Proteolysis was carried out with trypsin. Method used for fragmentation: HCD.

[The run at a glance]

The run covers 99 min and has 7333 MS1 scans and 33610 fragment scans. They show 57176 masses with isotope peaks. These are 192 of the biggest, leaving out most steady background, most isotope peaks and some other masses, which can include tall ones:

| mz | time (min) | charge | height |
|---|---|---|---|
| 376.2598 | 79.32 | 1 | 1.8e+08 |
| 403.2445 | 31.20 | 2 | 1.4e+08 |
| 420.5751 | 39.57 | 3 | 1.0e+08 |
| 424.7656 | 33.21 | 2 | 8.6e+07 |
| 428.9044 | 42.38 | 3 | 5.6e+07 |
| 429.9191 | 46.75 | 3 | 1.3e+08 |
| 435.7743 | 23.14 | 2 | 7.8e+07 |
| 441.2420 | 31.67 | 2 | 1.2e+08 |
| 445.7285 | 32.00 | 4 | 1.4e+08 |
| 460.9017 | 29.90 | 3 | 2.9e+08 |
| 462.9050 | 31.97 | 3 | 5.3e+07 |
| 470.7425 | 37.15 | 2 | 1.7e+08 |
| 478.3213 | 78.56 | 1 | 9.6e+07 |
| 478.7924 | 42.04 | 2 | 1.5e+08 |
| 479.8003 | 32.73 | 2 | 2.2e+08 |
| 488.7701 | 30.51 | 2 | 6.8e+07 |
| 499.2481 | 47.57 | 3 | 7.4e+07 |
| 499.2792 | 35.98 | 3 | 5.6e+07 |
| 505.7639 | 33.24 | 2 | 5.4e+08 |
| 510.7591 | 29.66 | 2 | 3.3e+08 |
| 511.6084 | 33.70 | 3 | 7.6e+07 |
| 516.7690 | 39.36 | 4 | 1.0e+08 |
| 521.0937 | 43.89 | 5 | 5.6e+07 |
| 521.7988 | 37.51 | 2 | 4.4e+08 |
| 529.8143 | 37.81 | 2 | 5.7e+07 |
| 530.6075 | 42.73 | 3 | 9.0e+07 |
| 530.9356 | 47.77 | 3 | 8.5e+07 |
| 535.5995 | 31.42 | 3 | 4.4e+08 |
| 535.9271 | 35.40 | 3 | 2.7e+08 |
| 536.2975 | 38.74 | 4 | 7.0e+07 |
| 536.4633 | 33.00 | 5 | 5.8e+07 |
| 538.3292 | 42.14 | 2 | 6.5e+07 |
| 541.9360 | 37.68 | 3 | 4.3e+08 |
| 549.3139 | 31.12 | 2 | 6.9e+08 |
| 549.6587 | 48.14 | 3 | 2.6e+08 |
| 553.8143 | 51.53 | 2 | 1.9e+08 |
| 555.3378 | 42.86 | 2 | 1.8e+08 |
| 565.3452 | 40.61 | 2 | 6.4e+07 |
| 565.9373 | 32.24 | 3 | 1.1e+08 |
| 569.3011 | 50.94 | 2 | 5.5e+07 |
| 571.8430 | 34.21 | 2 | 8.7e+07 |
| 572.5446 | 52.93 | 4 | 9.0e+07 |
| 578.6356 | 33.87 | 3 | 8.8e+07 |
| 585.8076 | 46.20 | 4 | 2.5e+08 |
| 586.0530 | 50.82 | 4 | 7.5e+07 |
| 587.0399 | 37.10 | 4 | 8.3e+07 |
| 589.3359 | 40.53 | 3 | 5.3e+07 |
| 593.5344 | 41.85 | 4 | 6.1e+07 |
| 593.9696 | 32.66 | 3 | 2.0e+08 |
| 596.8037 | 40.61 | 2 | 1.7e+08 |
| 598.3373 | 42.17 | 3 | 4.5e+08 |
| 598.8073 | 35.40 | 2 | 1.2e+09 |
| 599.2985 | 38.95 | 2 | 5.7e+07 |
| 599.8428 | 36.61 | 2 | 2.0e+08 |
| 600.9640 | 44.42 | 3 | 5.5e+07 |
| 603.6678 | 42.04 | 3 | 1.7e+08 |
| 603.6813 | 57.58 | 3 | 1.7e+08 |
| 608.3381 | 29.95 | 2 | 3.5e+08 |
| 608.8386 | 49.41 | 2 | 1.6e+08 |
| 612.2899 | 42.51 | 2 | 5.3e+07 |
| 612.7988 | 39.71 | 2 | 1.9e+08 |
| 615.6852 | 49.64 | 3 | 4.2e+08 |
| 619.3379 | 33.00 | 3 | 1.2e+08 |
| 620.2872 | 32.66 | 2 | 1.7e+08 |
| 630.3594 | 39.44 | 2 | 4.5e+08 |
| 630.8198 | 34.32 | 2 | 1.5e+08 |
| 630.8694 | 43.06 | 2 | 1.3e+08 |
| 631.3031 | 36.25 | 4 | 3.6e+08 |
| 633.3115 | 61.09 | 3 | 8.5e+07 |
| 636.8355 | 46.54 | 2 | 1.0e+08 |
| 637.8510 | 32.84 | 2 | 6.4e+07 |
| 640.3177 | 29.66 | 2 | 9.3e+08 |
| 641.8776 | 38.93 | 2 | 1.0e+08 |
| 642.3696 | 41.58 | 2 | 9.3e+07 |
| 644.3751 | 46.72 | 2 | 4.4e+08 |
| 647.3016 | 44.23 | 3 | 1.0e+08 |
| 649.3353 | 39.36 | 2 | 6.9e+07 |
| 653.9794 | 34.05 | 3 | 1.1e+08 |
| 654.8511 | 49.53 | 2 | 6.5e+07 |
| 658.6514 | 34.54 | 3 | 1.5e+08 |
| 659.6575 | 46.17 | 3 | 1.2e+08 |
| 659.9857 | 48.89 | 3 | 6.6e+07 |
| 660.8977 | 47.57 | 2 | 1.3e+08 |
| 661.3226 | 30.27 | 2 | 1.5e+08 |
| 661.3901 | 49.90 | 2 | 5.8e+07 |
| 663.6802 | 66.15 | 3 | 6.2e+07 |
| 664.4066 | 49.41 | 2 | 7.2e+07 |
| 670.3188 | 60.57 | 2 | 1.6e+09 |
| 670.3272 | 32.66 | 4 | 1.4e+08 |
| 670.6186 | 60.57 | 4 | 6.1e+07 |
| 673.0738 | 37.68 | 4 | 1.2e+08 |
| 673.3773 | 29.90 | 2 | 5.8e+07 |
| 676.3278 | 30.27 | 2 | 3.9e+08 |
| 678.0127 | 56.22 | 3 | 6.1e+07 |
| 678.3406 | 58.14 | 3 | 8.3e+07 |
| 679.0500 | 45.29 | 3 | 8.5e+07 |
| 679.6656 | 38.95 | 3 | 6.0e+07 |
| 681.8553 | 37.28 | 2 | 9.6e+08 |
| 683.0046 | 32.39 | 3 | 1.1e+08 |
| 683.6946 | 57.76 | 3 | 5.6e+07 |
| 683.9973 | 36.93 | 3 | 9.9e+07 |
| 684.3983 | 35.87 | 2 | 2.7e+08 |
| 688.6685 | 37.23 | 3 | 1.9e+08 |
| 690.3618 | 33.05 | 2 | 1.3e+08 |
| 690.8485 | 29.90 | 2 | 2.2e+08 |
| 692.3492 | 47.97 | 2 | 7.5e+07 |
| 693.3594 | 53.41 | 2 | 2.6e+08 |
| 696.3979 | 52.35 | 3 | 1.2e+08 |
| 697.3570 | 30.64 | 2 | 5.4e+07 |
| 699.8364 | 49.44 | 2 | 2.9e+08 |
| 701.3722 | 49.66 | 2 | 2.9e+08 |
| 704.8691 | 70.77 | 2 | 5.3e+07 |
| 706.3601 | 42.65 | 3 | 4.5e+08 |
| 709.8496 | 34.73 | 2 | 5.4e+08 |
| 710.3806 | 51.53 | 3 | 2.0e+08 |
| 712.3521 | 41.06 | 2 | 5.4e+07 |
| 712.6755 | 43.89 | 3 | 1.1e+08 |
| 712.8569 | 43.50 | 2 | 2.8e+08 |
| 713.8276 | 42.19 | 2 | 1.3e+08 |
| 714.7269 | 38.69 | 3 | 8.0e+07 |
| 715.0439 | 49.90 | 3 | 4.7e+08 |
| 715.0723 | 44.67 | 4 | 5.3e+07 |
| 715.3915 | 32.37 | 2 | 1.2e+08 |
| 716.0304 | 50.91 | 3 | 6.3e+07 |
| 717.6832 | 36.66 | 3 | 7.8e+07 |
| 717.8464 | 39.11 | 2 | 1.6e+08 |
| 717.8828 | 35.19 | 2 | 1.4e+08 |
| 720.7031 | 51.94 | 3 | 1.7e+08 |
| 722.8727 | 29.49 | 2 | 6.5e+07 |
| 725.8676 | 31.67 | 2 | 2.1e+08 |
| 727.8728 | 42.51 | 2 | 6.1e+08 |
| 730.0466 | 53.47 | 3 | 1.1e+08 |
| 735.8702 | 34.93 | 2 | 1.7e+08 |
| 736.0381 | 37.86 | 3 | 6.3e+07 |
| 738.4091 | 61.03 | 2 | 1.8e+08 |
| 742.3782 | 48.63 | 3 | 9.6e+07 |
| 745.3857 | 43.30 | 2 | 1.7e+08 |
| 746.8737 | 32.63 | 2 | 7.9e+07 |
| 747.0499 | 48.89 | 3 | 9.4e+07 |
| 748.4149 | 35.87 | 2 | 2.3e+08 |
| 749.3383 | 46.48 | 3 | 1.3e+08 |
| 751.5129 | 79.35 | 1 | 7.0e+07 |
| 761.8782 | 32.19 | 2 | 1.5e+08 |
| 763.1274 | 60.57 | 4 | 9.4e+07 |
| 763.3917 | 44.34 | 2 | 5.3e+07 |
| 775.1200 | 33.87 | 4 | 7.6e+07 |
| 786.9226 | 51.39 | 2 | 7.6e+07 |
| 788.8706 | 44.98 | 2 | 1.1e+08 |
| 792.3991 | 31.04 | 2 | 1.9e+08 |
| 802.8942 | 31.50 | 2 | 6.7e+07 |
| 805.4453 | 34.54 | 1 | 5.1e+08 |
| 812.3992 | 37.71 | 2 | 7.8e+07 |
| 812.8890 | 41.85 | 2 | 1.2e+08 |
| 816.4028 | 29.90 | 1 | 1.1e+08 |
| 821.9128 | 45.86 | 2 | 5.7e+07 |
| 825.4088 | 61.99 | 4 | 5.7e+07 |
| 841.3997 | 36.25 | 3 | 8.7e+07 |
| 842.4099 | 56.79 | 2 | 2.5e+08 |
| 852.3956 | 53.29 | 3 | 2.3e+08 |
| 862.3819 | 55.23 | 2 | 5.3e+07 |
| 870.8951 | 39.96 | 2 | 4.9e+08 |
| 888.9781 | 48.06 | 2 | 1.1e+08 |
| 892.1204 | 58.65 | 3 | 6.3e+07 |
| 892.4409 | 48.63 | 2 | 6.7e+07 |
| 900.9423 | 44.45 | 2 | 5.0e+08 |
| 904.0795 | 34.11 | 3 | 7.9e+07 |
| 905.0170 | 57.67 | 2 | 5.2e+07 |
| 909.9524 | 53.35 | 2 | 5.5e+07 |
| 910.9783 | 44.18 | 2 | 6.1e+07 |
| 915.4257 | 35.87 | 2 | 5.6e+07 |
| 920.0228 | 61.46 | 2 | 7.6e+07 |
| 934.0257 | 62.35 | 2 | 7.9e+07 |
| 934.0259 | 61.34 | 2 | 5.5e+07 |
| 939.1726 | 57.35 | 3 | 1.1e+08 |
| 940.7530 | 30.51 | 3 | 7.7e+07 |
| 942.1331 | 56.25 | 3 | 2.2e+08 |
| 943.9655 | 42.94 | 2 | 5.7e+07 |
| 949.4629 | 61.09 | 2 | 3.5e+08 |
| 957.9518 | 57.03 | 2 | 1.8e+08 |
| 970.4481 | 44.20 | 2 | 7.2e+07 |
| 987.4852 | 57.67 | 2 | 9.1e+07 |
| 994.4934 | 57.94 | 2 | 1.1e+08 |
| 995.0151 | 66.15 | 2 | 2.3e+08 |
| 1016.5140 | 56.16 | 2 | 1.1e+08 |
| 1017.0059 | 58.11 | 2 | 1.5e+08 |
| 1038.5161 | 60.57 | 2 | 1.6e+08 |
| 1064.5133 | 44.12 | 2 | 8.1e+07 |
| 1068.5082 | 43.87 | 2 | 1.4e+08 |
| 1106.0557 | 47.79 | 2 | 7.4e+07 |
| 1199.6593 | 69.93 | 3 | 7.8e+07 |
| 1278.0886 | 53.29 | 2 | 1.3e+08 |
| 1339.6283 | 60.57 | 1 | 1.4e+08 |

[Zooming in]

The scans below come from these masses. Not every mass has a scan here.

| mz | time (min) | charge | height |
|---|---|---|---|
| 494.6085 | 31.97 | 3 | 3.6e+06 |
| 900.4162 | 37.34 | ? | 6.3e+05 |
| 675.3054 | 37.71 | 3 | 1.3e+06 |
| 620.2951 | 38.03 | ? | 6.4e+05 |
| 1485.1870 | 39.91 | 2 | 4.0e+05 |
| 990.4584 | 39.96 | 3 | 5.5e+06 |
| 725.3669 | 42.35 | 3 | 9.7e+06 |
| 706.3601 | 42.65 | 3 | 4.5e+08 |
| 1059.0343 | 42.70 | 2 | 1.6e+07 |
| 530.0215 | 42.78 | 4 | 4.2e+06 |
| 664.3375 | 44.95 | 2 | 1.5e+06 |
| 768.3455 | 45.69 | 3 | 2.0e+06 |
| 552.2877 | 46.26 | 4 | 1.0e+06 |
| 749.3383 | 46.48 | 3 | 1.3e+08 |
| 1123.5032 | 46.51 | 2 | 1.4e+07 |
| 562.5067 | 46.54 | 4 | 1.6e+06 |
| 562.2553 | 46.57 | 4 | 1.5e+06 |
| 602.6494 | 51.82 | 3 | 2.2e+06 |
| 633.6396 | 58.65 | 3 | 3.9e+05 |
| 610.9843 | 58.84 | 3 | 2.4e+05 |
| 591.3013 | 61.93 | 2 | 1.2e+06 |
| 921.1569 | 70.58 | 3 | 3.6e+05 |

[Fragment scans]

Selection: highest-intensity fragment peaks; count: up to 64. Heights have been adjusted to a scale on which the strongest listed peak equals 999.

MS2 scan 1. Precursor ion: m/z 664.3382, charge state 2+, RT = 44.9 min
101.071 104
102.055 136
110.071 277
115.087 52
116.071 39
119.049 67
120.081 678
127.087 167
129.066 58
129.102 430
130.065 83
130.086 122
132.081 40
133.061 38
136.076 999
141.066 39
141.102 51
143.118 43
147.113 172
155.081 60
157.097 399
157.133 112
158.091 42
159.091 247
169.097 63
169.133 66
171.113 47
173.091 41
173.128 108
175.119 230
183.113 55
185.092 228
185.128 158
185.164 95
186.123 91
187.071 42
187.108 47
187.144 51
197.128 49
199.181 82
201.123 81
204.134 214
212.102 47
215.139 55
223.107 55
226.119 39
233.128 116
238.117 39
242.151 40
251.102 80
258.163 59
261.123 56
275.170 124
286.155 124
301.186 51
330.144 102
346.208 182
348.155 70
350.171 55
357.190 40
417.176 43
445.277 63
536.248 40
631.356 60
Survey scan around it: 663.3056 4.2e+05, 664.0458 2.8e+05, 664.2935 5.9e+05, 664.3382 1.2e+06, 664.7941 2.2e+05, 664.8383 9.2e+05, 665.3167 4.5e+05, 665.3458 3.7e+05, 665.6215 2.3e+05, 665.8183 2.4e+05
Possible sequences:
- SPYSYVWVAAGK | confident
Assignments: y1+ (147.113); y2+ (204.134); y3+ (275.170); y4+ (346.208); y5+ (445.277); y6+ (631.356); b2+ (185.092); b3+ (348.155); y1-H2O+ (129.102); y1-NH3+ (130.086); y2-H2O+ (186.123); y2-NH3+ (187.108); b3-H2O+ (330.144); b4-H2O+ (417.176); a2+ (157.097); internal VAA (242.151); internal SYV (350.171); internal WVA (357.190); internal SYVW (536.248); Imm-Y (136.076); Imm-W (159.091)

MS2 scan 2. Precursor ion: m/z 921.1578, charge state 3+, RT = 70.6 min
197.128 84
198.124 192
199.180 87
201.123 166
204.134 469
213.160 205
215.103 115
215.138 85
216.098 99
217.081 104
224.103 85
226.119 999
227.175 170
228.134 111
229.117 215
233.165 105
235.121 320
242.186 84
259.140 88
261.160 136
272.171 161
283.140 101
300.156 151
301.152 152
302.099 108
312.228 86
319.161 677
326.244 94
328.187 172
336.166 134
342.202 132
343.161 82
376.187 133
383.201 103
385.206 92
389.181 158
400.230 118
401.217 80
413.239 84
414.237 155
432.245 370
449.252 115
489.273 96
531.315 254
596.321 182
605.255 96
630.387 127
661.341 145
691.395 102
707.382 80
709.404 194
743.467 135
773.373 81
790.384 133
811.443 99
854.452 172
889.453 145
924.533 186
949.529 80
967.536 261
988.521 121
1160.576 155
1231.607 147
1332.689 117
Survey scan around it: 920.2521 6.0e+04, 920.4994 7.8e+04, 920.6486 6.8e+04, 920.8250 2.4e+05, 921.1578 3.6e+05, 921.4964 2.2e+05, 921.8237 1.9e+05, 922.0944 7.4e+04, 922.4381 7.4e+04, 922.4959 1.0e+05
Possible sequences:
- DVLNILHNLQGDVVAGDVVEFNPQR | probable
Assignments: y3+ (400.230); y5+ (661.341); y6+ (790.384); y7+ (889.453); y8+ (988.521); y10+ (1160.576); y11+ (1231.607); b2+ (215.103); b3+ (328.187); b12+ (1332.689); y3-NH3+ (383.201); b13-H2O++ (707.382)

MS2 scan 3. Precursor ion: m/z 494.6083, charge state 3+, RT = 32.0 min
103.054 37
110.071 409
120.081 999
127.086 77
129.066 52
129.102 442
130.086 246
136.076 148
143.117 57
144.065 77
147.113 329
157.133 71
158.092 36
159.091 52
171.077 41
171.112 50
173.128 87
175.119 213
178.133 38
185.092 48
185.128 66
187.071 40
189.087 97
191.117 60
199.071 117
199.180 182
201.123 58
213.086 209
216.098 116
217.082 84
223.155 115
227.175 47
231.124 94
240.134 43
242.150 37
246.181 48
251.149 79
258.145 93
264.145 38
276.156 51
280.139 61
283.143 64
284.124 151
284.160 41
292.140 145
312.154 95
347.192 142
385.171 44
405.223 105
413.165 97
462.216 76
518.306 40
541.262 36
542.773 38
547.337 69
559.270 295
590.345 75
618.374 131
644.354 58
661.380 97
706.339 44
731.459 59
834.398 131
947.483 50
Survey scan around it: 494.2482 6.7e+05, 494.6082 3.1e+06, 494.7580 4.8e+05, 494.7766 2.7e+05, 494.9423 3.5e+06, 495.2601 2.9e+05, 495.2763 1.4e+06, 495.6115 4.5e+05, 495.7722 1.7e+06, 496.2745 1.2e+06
Possible sequences:
- LLK[Carbamyl]HIGAFPDAEK | probable
Assignments: y1+ (147.113); y2+ (276.156); y3+ (347.192); y4+ (462.216); y5+ (559.270); y5++ (280.139); y6+ (706.339); y8+ (834.398); y9+ (947.483); y10++ (542.773); b2+ (227.175); y1-H2O+ (129.102); y1-NH3+ (130.086); y2-H2O+ (258.145); y5-H2O+ (541.262); b4-NH3+ (518.306); a2+ (199.180); internal GA (129.066); internal IG-CO (143.117); internal IG (171.112); internal PD-CO (185.092); internal DA (187.071); internal PD (213.086); internal HI-CO (223.155); internal IGA (242.150); internal HI (251.149); internal PDA (284.124); internal PDAE (413.165); Imm-H (110.071); Imm-F (120.081)

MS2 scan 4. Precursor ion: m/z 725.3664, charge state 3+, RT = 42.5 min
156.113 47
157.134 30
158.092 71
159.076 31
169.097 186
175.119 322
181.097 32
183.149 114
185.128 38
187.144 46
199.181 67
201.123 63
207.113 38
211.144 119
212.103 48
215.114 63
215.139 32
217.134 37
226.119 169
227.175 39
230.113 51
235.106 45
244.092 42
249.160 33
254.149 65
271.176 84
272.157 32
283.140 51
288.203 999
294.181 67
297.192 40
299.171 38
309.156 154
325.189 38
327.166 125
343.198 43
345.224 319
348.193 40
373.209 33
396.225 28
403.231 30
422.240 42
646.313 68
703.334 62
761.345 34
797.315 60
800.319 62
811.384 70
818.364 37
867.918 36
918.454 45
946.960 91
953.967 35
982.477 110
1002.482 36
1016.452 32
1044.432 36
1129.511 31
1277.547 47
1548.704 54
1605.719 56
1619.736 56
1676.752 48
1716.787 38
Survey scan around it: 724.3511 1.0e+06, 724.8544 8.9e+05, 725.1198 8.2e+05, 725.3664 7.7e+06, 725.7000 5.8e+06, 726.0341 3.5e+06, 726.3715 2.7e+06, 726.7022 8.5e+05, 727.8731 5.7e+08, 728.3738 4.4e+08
Possible sequences:
- LPAGTIAYLANRDDNE[Carbamidomethyl]DLR | unlikely
- LPAGTIAYLANRDD[Carbamidomethyl]NEDLR | unlikely
- LPAGTIAYLANRD[Carbamidomethyl]DNEDLR | unlikely
Assignments (first sequence): y1+ (175.119); y2+ (288.203); y3+ (403.231); y5+ (703.334); y6+ (818.364); y13++ (811.384); y14++ (867.918); y15++ (918.454); y16++ (946.960); y17++ (982.477); b2+ (211.144); y1-NH3+ (158.092); y2-NH3+ (271.176); b5-H2O+ (422.240); a2+ (183.149); internal IA-CO (157.134); internal GT (159.076); internal PA (169.097); internal IA (185.128); internal TI-CO (187.144); internal AY-CO (207.113); internal AGT-H2O (212.103); internal TI (215.139); internal PAG (226.119); internal AGT (230.113); internal AY (235.106); internal LAN (299.171); internal PAGT (327.166); internal AGTI (343.198); internal IAY (348.193)

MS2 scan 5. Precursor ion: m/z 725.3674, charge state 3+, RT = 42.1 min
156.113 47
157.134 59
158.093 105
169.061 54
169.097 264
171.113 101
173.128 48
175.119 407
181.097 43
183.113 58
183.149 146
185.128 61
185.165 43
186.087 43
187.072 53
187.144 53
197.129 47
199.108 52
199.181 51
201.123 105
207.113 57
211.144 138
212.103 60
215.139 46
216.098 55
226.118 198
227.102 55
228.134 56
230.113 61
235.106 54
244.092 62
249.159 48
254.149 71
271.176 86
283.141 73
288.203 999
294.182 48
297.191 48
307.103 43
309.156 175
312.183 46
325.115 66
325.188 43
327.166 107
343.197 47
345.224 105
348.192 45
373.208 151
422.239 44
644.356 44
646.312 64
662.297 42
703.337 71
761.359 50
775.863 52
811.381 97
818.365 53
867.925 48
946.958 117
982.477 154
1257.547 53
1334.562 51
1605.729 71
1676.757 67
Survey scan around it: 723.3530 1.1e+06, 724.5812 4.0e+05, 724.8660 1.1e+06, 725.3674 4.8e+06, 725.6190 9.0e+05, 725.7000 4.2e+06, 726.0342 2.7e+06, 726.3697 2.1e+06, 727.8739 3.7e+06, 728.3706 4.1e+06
Possible sequences:
- LPAGTIAYLANRDDNE[Carbamidomethyl]DLR | possible
- LPAGTIAYLANRDDNED[Carbamidomethyl]LR | unlikely
- LPAGTIAYLANRDD[Carbamidomethyl]NEDLR | unlikely
Assignments (first sequence): y1+ (175.119); y2+ (288.203); y5+ (703.337); y6+ (818.365); y12++ (775.863); y13++ (811.381); y14++ (867.925); y16++ (946.958); y17++ (982.477); b2+ (211.144); y1-NH3+ (158.093); y2-NH3+ (271.176); y10-NH3+ (1257.547); b5-H2O+ (422.239); a2+ (183.149); internal IA-CO (157.134); internal PA (169.097); internal IA (185.128); internal AN (186.087); internal TI-CO (187.144); internal TI-H2O (197.129); internal AY-CO (207.113); internal AGT-H2O (212.103); internal TI (215.139); internal PAG (226.118); internal AGT (230.113); internal AY (235.106); internal PAGT (327.166); internal AGTI (343.197); internal IAY (348.192)

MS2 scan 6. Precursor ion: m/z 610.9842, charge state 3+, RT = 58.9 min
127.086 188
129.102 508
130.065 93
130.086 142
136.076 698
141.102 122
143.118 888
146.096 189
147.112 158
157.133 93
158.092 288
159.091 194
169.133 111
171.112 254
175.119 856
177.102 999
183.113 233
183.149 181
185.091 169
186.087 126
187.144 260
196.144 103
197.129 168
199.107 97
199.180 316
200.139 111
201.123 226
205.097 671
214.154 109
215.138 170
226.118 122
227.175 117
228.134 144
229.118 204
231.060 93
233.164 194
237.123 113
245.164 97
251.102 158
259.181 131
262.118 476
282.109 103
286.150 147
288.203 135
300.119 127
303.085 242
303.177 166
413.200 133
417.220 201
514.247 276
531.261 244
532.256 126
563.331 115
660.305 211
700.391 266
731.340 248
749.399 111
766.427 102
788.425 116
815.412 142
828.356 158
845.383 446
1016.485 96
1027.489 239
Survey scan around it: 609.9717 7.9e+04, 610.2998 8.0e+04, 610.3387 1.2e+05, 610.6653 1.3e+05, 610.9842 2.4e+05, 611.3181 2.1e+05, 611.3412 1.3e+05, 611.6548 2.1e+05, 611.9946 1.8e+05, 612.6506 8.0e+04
Possible sequences:
- LDTTIIFPDDHFLQR | confident
Assignments: y1+ (175.119); y2+ (303.177); y4+ (563.331); y5+ (700.391); y6+ (815.412); y8+ (1027.489); y8++ (514.247); b2+ (229.118); y1-NH3+ (158.092); y2-NH3+ (286.150); b4-H2O+ (413.200); a2+ (201.123)

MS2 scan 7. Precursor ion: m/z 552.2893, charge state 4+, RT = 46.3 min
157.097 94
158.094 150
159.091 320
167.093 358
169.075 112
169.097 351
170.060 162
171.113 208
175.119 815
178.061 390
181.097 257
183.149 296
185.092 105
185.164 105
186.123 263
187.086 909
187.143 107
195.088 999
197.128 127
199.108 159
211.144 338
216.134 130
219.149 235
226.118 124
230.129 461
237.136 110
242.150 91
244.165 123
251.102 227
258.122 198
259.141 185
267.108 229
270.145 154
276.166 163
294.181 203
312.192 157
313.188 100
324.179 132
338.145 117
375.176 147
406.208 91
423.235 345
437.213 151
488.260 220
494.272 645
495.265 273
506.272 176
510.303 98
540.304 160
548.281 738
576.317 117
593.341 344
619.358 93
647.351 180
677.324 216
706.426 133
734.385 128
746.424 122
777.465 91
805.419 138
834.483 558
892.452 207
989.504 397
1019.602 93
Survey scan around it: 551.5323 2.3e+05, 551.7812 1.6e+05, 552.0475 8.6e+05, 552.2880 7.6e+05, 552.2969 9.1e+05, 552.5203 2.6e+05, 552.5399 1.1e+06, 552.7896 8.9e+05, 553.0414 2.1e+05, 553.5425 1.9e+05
Possible sequences:
- AWPLVHEAVVDPSKEPFER | probable
Assignments: y1+ (175.119); y3++ (226.118); y4+ (548.281); y5+ (677.324); y6+ (805.419); y7+ (892.452); y8+ (989.504); b2+ (258.122); y1-NH3+ (158.094); a2+ (230.129); internal PSK (313.188); internal HEA (338.145); internal VHEA (437.213); internal PLVHE (576.317); internal PLVHEA (647.351); Imm-W (159.091)

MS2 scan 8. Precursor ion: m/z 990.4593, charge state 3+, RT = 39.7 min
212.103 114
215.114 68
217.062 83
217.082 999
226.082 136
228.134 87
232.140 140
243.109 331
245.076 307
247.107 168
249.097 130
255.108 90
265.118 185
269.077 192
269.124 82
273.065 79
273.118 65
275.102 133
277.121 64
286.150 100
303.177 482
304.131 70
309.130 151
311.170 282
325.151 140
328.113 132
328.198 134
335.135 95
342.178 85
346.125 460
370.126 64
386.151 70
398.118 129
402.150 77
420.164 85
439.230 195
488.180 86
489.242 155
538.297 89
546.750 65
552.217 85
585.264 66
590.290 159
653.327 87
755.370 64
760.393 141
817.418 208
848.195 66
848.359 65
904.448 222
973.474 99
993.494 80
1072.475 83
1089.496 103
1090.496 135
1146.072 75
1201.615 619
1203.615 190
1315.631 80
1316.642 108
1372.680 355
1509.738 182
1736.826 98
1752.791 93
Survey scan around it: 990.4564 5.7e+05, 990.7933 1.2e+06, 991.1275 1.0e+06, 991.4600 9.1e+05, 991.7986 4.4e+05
Possible sequences:
- TDEYGNPVNQVDQHGNPISSGGLTGEAGR | probable
Assignments: y2+ (232.140); y3+ (303.177); y5+ (489.242); y6+ (590.290); y8+ (760.393); y9+ (817.418); y10+ (904.448); y13+ (1201.615); y15+ (1372.680); y16+ (1509.738); y16++ (755.370); b2+ (217.082); b3+ (346.125); y2-NH3+ (215.114); y3-NH3+ (286.150); y11-H2O+ (973.474); b3-H2O+ (328.113); internal NP (212.103); internal QV (228.134); internal NQ (243.109); internal DE (245.076); internal GNP (269.124); internal HGN (309.130); internal NPV (311.170); internal YGN (335.135); internal VNQ (342.178); internal PVNQ (439.230); internal PVNQV (538.297); internal PVNQVD (653.327)

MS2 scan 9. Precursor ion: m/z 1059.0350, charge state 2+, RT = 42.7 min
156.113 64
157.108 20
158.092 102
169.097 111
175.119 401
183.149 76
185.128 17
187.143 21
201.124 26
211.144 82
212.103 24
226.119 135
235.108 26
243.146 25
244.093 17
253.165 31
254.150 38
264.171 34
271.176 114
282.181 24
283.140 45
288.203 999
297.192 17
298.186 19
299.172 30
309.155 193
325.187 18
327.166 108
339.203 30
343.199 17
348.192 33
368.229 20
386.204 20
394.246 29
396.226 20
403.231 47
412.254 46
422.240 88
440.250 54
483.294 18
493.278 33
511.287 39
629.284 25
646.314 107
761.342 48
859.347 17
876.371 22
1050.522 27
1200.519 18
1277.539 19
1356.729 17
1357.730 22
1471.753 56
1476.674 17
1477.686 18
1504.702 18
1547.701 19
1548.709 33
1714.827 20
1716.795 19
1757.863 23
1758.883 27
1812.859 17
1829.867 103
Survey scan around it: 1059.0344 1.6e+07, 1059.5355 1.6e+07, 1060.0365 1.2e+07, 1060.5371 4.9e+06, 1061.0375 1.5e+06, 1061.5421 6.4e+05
Possible sequences:
- LPAGTIAYLANRDDNEDLR | confident
Assignments: y1+ (175.119); y2+ (288.203); y3+ (403.231); y5+ (646.314); y6+ (761.342); y7+ (876.371); b2+ (211.144); b3+ (282.181); b4+ (339.203); b5+ (440.250); b13+ (1356.729); b14+ (1471.753); b16+ (1714.827); b17+ (1829.867); y1-H2O+ (157.108); y1-NH3+ (158.092); y2-NH3+ (271.176); y3-NH3+ (386.204); y5-NH3+ (629.284); y7-NH3+ (859.347); y10-NH3+ (1200.519); y12-NH3+ (1476.674); y13-NH3+ (1547.701); b3-H2O+ (264.171); b5-H2O+ (422.240); a2+ (183.149); a5+ (412.254); precursor-NH3++ (1050.522); internal PA (169.097); internal IA (185.128); internal PAG (226.119); internal AY (235.108); internal NE (244.093); internal LAN (299.172); internal PAGT (327.166); internal AGTI (343.199); internal IAY (348.192); internal PAGTIA (511.287); b13+ isotope (1357.730); y12-NH3+ isotope (1477.686); y13-NH3+ isotope (1548.709)

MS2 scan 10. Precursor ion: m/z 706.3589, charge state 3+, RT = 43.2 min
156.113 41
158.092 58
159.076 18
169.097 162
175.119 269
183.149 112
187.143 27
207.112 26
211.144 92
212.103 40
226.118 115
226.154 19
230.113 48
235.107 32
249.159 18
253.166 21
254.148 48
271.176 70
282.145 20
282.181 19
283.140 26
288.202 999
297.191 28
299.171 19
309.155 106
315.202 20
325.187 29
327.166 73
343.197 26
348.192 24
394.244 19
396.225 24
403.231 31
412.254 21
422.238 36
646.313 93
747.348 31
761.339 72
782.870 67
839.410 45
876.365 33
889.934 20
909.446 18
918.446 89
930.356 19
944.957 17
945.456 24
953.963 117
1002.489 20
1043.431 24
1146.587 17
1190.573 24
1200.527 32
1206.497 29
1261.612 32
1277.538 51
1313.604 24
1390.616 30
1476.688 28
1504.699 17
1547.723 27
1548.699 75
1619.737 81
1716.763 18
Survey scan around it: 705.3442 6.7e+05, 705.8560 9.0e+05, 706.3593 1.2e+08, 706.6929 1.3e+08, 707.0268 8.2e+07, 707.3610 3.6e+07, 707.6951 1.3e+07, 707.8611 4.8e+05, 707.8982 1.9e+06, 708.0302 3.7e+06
The same neutral mass as scan 9, in a different charge state. Recurring here: scan 9's b2+, b3+, y1+, y2+, y3+, y5+, y6+ and y7+.
Possible sequences:
- LPAGTIAYLANRDDNEDLR | confident
Assignments: y1+ (175.119); y2+ (288.202); y3+ (403.231); y5+ (646.313); y6+ (761.339); y7+ (876.365); y12++ (747.348); y13++ (782.870); y14++ (839.410); y15++ (889.934); y16++ (918.446); y17++ (953.963); y18++ (1002.489); b2+ (211.144); b3+ (282.181); y1-NH3+ (158.092); y2-NH3+ (271.176); y10-NH3+ (1200.527); y11-NH3+ (1313.604); y16-H2O++ (909.446); y17-H2O++ (944.957); y17-NH3++ (945.456); b5-H2O+ (422.238); a2+ (183.149); internal GT (159.076); internal PA (169.097); internal AY-CO (207.112); internal AGT-H2O (212.103); internal PAG (226.118); internal AGT (230.113); internal AY (235.107); internal LAN (299.171); internal PAGT (327.166); internal AGTI (343.197); internal IAY (348.192)

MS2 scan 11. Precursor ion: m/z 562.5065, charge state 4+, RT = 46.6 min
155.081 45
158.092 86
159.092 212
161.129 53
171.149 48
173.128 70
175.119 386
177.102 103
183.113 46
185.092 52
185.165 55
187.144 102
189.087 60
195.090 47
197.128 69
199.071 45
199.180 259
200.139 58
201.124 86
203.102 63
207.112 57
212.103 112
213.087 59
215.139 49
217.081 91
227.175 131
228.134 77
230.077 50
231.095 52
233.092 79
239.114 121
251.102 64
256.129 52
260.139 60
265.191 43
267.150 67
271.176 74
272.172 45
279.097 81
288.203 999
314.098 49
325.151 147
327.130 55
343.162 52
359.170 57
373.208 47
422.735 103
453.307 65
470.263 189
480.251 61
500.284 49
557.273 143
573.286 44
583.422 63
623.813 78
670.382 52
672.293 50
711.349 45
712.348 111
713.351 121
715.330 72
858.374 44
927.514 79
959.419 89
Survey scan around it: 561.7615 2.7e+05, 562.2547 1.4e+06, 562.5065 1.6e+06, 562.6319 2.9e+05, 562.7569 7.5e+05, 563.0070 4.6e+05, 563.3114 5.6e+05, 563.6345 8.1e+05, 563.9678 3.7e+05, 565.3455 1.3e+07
Possible sequences:
- YDSEAGFTETWDSTRPDLR selected as M+1 | probable
Assignments: y1+ (175.119); y2+ (288.203); y4+ (500.284); y7++ (422.735); y8++ (480.251); y9++ (573.286); y10++ (623.813); b2+ (279.097); y1-NH3+ (158.092); y2-NH3+ (271.176); a2+ (251.102); Imm-W (159.092)

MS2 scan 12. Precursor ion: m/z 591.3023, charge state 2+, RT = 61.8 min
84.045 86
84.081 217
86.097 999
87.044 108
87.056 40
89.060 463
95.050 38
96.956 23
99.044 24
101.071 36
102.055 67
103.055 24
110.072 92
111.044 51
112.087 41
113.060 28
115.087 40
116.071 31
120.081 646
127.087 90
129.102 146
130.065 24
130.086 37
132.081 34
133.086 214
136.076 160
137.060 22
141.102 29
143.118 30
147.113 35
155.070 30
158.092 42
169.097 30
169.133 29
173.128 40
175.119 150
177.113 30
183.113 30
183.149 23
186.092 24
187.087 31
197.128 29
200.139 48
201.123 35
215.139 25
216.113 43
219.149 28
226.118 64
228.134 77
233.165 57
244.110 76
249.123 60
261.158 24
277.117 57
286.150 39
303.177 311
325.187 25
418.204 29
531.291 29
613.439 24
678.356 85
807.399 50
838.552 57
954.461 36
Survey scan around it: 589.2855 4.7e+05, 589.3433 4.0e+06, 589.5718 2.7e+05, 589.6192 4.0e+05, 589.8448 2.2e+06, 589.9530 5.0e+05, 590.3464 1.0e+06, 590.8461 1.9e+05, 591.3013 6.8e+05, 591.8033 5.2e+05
Possible sequences:
- GGLFEFLDQR | confident
Assignments: y1+ (175.119); y2+ (303.177); y3+ (418.204); y4+ (531.291); y5+ (678.356); y6+ (807.399); y7+ (954.461); b3+ (228.134); y1-NH3+ (158.092); y2-NH3+ (286.150); a2+ (87.056); a3+ (200.139); internal LF-CO (233.165); internal FE-CO (249.123); internal LF (261.158); internal FE (277.117); Imm-E-H2O (84.045); Imm-L/I (86.097); Imm-Q (101.071); Imm-E (102.055); Imm-R-NH3 (112.087); Imm-F (120.081)

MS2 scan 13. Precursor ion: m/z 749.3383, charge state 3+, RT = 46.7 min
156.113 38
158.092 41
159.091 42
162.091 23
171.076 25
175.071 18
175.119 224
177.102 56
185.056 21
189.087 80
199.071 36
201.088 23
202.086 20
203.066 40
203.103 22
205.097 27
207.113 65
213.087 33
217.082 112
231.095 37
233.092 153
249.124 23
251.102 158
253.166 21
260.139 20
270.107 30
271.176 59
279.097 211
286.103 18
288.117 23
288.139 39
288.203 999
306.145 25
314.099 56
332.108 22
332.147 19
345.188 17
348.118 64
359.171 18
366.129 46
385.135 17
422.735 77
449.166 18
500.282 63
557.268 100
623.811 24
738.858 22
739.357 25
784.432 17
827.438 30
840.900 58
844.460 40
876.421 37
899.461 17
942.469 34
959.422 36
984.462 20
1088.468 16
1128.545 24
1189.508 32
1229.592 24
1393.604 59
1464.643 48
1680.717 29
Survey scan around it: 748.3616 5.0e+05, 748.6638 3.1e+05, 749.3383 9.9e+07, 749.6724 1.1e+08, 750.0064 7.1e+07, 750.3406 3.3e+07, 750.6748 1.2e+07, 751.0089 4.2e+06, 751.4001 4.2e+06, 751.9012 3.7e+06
Possible sequences:
- YDSEAGFTETWDSTRPDLR | confident
Assignments: y1+ (175.119); y2+ (288.203); y4+ (500.282); y7+ (844.460); y7++ (422.735); y10++ (623.811); y12++ (738.858); y14++ (840.900); y15++ (876.421); y17++ (984.462); b2+ (279.097); b3+ (366.129); y1-NH3+ (158.092); y2-NH3+ (271.176); y7-NH3+ (827.438); y8-NH3+ (942.469); y9-NH3+ (1128.545); y10-NH3+ (1229.592); b3-H2O+ (348.118); a2+ (251.102); internal ST-H2O (171.076); internal DS-CO (175.071); internal GF-CO (177.102); internal DS-H2O (185.056); internal ST (189.087); internal SE-H2O (199.071); internal EA (201.088); internal DS (203.066); internal GF (205.097); internal PD (213.087); internal SE (217.082); internal FT (249.124); internal SEA-H2O (270.107); internal SEA (288.117); internal GFT (306.145); internal DSE-H2O (314.099); internal DSE (332.108); internal TET (332.147); internal STR (345.188); Imm-W (159.091); y12++ isotope (739.357)

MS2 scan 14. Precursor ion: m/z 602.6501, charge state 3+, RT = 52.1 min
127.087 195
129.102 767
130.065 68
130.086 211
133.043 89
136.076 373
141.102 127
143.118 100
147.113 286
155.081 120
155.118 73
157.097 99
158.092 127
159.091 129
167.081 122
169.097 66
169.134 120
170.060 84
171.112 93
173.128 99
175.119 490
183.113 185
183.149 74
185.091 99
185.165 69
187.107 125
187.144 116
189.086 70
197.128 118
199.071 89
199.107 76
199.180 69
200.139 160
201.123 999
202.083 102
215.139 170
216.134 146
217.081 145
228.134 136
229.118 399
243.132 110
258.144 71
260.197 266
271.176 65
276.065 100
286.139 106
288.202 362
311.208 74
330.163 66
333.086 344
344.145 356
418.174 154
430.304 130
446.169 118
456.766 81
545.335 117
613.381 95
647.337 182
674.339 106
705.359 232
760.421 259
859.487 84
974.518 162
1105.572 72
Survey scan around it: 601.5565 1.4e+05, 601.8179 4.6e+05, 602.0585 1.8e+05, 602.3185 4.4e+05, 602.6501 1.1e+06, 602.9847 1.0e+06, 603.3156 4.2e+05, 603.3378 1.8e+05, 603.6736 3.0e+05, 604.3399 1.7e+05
Possible sequences:
- SKIESELSNIC[Carbamidomethyl]DGILK | confident
Assignments: y1+ (147.113); y2+ (260.197); y3++ (187.144); y4+ (430.304); y6+ (705.359); b2+ (216.134); b6+ (674.339); y1-H2O+ (129.102); y1-NH3+ (130.086); b2-NH3+ (199.107); b3-H2O+ (311.208); Imm-C(cam) (133.043)

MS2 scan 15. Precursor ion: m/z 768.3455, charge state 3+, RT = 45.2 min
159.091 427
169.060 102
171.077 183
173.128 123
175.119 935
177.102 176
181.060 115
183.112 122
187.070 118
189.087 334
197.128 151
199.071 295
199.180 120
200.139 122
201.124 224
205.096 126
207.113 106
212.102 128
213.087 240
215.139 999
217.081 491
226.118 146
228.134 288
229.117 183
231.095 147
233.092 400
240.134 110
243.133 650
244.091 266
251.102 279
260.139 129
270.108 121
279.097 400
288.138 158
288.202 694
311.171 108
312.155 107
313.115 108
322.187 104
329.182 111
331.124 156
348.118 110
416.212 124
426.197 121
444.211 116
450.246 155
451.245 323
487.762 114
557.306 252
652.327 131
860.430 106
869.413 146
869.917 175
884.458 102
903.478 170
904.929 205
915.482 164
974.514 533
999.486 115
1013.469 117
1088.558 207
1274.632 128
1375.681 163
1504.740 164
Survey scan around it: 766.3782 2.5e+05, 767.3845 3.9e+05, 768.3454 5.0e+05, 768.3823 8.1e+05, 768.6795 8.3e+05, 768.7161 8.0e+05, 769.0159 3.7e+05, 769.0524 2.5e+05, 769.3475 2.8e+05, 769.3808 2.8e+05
Possible sequences:
- YDSEAGFTETWDSTRPD[Carbamidomethyl]LR | possible
Assignments: y1+ (175.119); y2+ (288.202); y4+ (557.306); y7++ (451.245); y10++ (652.327); y14++ (869.413); y15++ (904.929); b2+ (279.097); y7-NH3+ (884.458); y8-NH3+ (999.486); b3-H2O+ (348.118); a2+ (251.102); Imm-W (159.091); y14++ isotope (869.917)

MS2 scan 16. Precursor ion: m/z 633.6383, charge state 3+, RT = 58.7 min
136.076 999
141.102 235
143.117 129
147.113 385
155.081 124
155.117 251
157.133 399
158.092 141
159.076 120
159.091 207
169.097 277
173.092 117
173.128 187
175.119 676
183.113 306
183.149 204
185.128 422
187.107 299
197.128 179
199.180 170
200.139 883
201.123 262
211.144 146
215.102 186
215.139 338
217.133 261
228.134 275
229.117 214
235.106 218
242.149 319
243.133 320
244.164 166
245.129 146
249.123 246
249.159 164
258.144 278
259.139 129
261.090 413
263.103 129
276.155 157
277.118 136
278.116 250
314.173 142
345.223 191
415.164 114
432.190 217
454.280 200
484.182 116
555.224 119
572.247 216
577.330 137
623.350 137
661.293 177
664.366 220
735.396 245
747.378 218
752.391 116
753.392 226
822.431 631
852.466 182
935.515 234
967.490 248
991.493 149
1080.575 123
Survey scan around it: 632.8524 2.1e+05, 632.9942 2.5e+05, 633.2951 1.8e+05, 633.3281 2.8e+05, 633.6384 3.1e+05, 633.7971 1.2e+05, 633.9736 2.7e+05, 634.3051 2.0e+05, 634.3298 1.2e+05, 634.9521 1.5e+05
Possible sequences:
- NILEAAFNTDYEEIEK | possible
Assignments: y1+ (147.113); y2+ (276.155); b2+ (228.134); y2-H2O+ (258.144); a2+ (200.139); Imm-Y (136.076)

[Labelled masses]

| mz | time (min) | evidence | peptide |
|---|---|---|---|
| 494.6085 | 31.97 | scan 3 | LLK[Carbamyl]HIGAFPDAEK |
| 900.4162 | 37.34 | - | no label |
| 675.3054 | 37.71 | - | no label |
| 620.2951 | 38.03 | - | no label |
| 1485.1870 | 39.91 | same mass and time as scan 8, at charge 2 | TDEYGNPVNQVDQHGNPISSGGLTGEAGR |
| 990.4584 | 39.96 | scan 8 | TDEYGNPVNQVDQHGNPISSGGLTGEAGR |
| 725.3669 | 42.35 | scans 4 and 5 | LPAGTIAYLANRDDNE[Carbamidomethyl]DLR (only a guess) |
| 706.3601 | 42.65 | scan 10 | LPAGTIAYLANRDDNEDLR |
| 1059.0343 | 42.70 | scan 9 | LPAGTIAYLANRDDNEDLR |
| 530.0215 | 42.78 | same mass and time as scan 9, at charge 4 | LPAGTIAYLANRDDNEDLR |
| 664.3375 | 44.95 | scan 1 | SPYSYVWVAAGK |
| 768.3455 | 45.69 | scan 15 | YDSEAGFTETWDSTRPD[Carbamidomethyl]LR (only a guess) |
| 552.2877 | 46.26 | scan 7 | AWPLVHEAVVDPSKEPFER |
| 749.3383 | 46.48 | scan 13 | YDSEAGFTETWDSTRPDLR |
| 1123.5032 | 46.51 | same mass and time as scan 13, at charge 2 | YDSEAGFTETWDSTRPDLR |
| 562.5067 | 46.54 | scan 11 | YDSEAGFTETWDSTRPDLR selected as M+1 |
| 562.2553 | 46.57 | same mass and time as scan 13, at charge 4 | YDSEAGFTETWDSTRPDLR |
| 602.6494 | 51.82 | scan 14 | SKIESELSNIC[Carbamidomethyl]DGILK |
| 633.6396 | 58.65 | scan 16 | NILEAAFNTDYEEIEK (uncertain) |
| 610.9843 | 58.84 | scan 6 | LDTTIIFPDDHFLQR |
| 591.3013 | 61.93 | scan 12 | GGLFEFLDQR |
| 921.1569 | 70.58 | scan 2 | DVLNILHNLQGDVVAGDVVEFNPQR |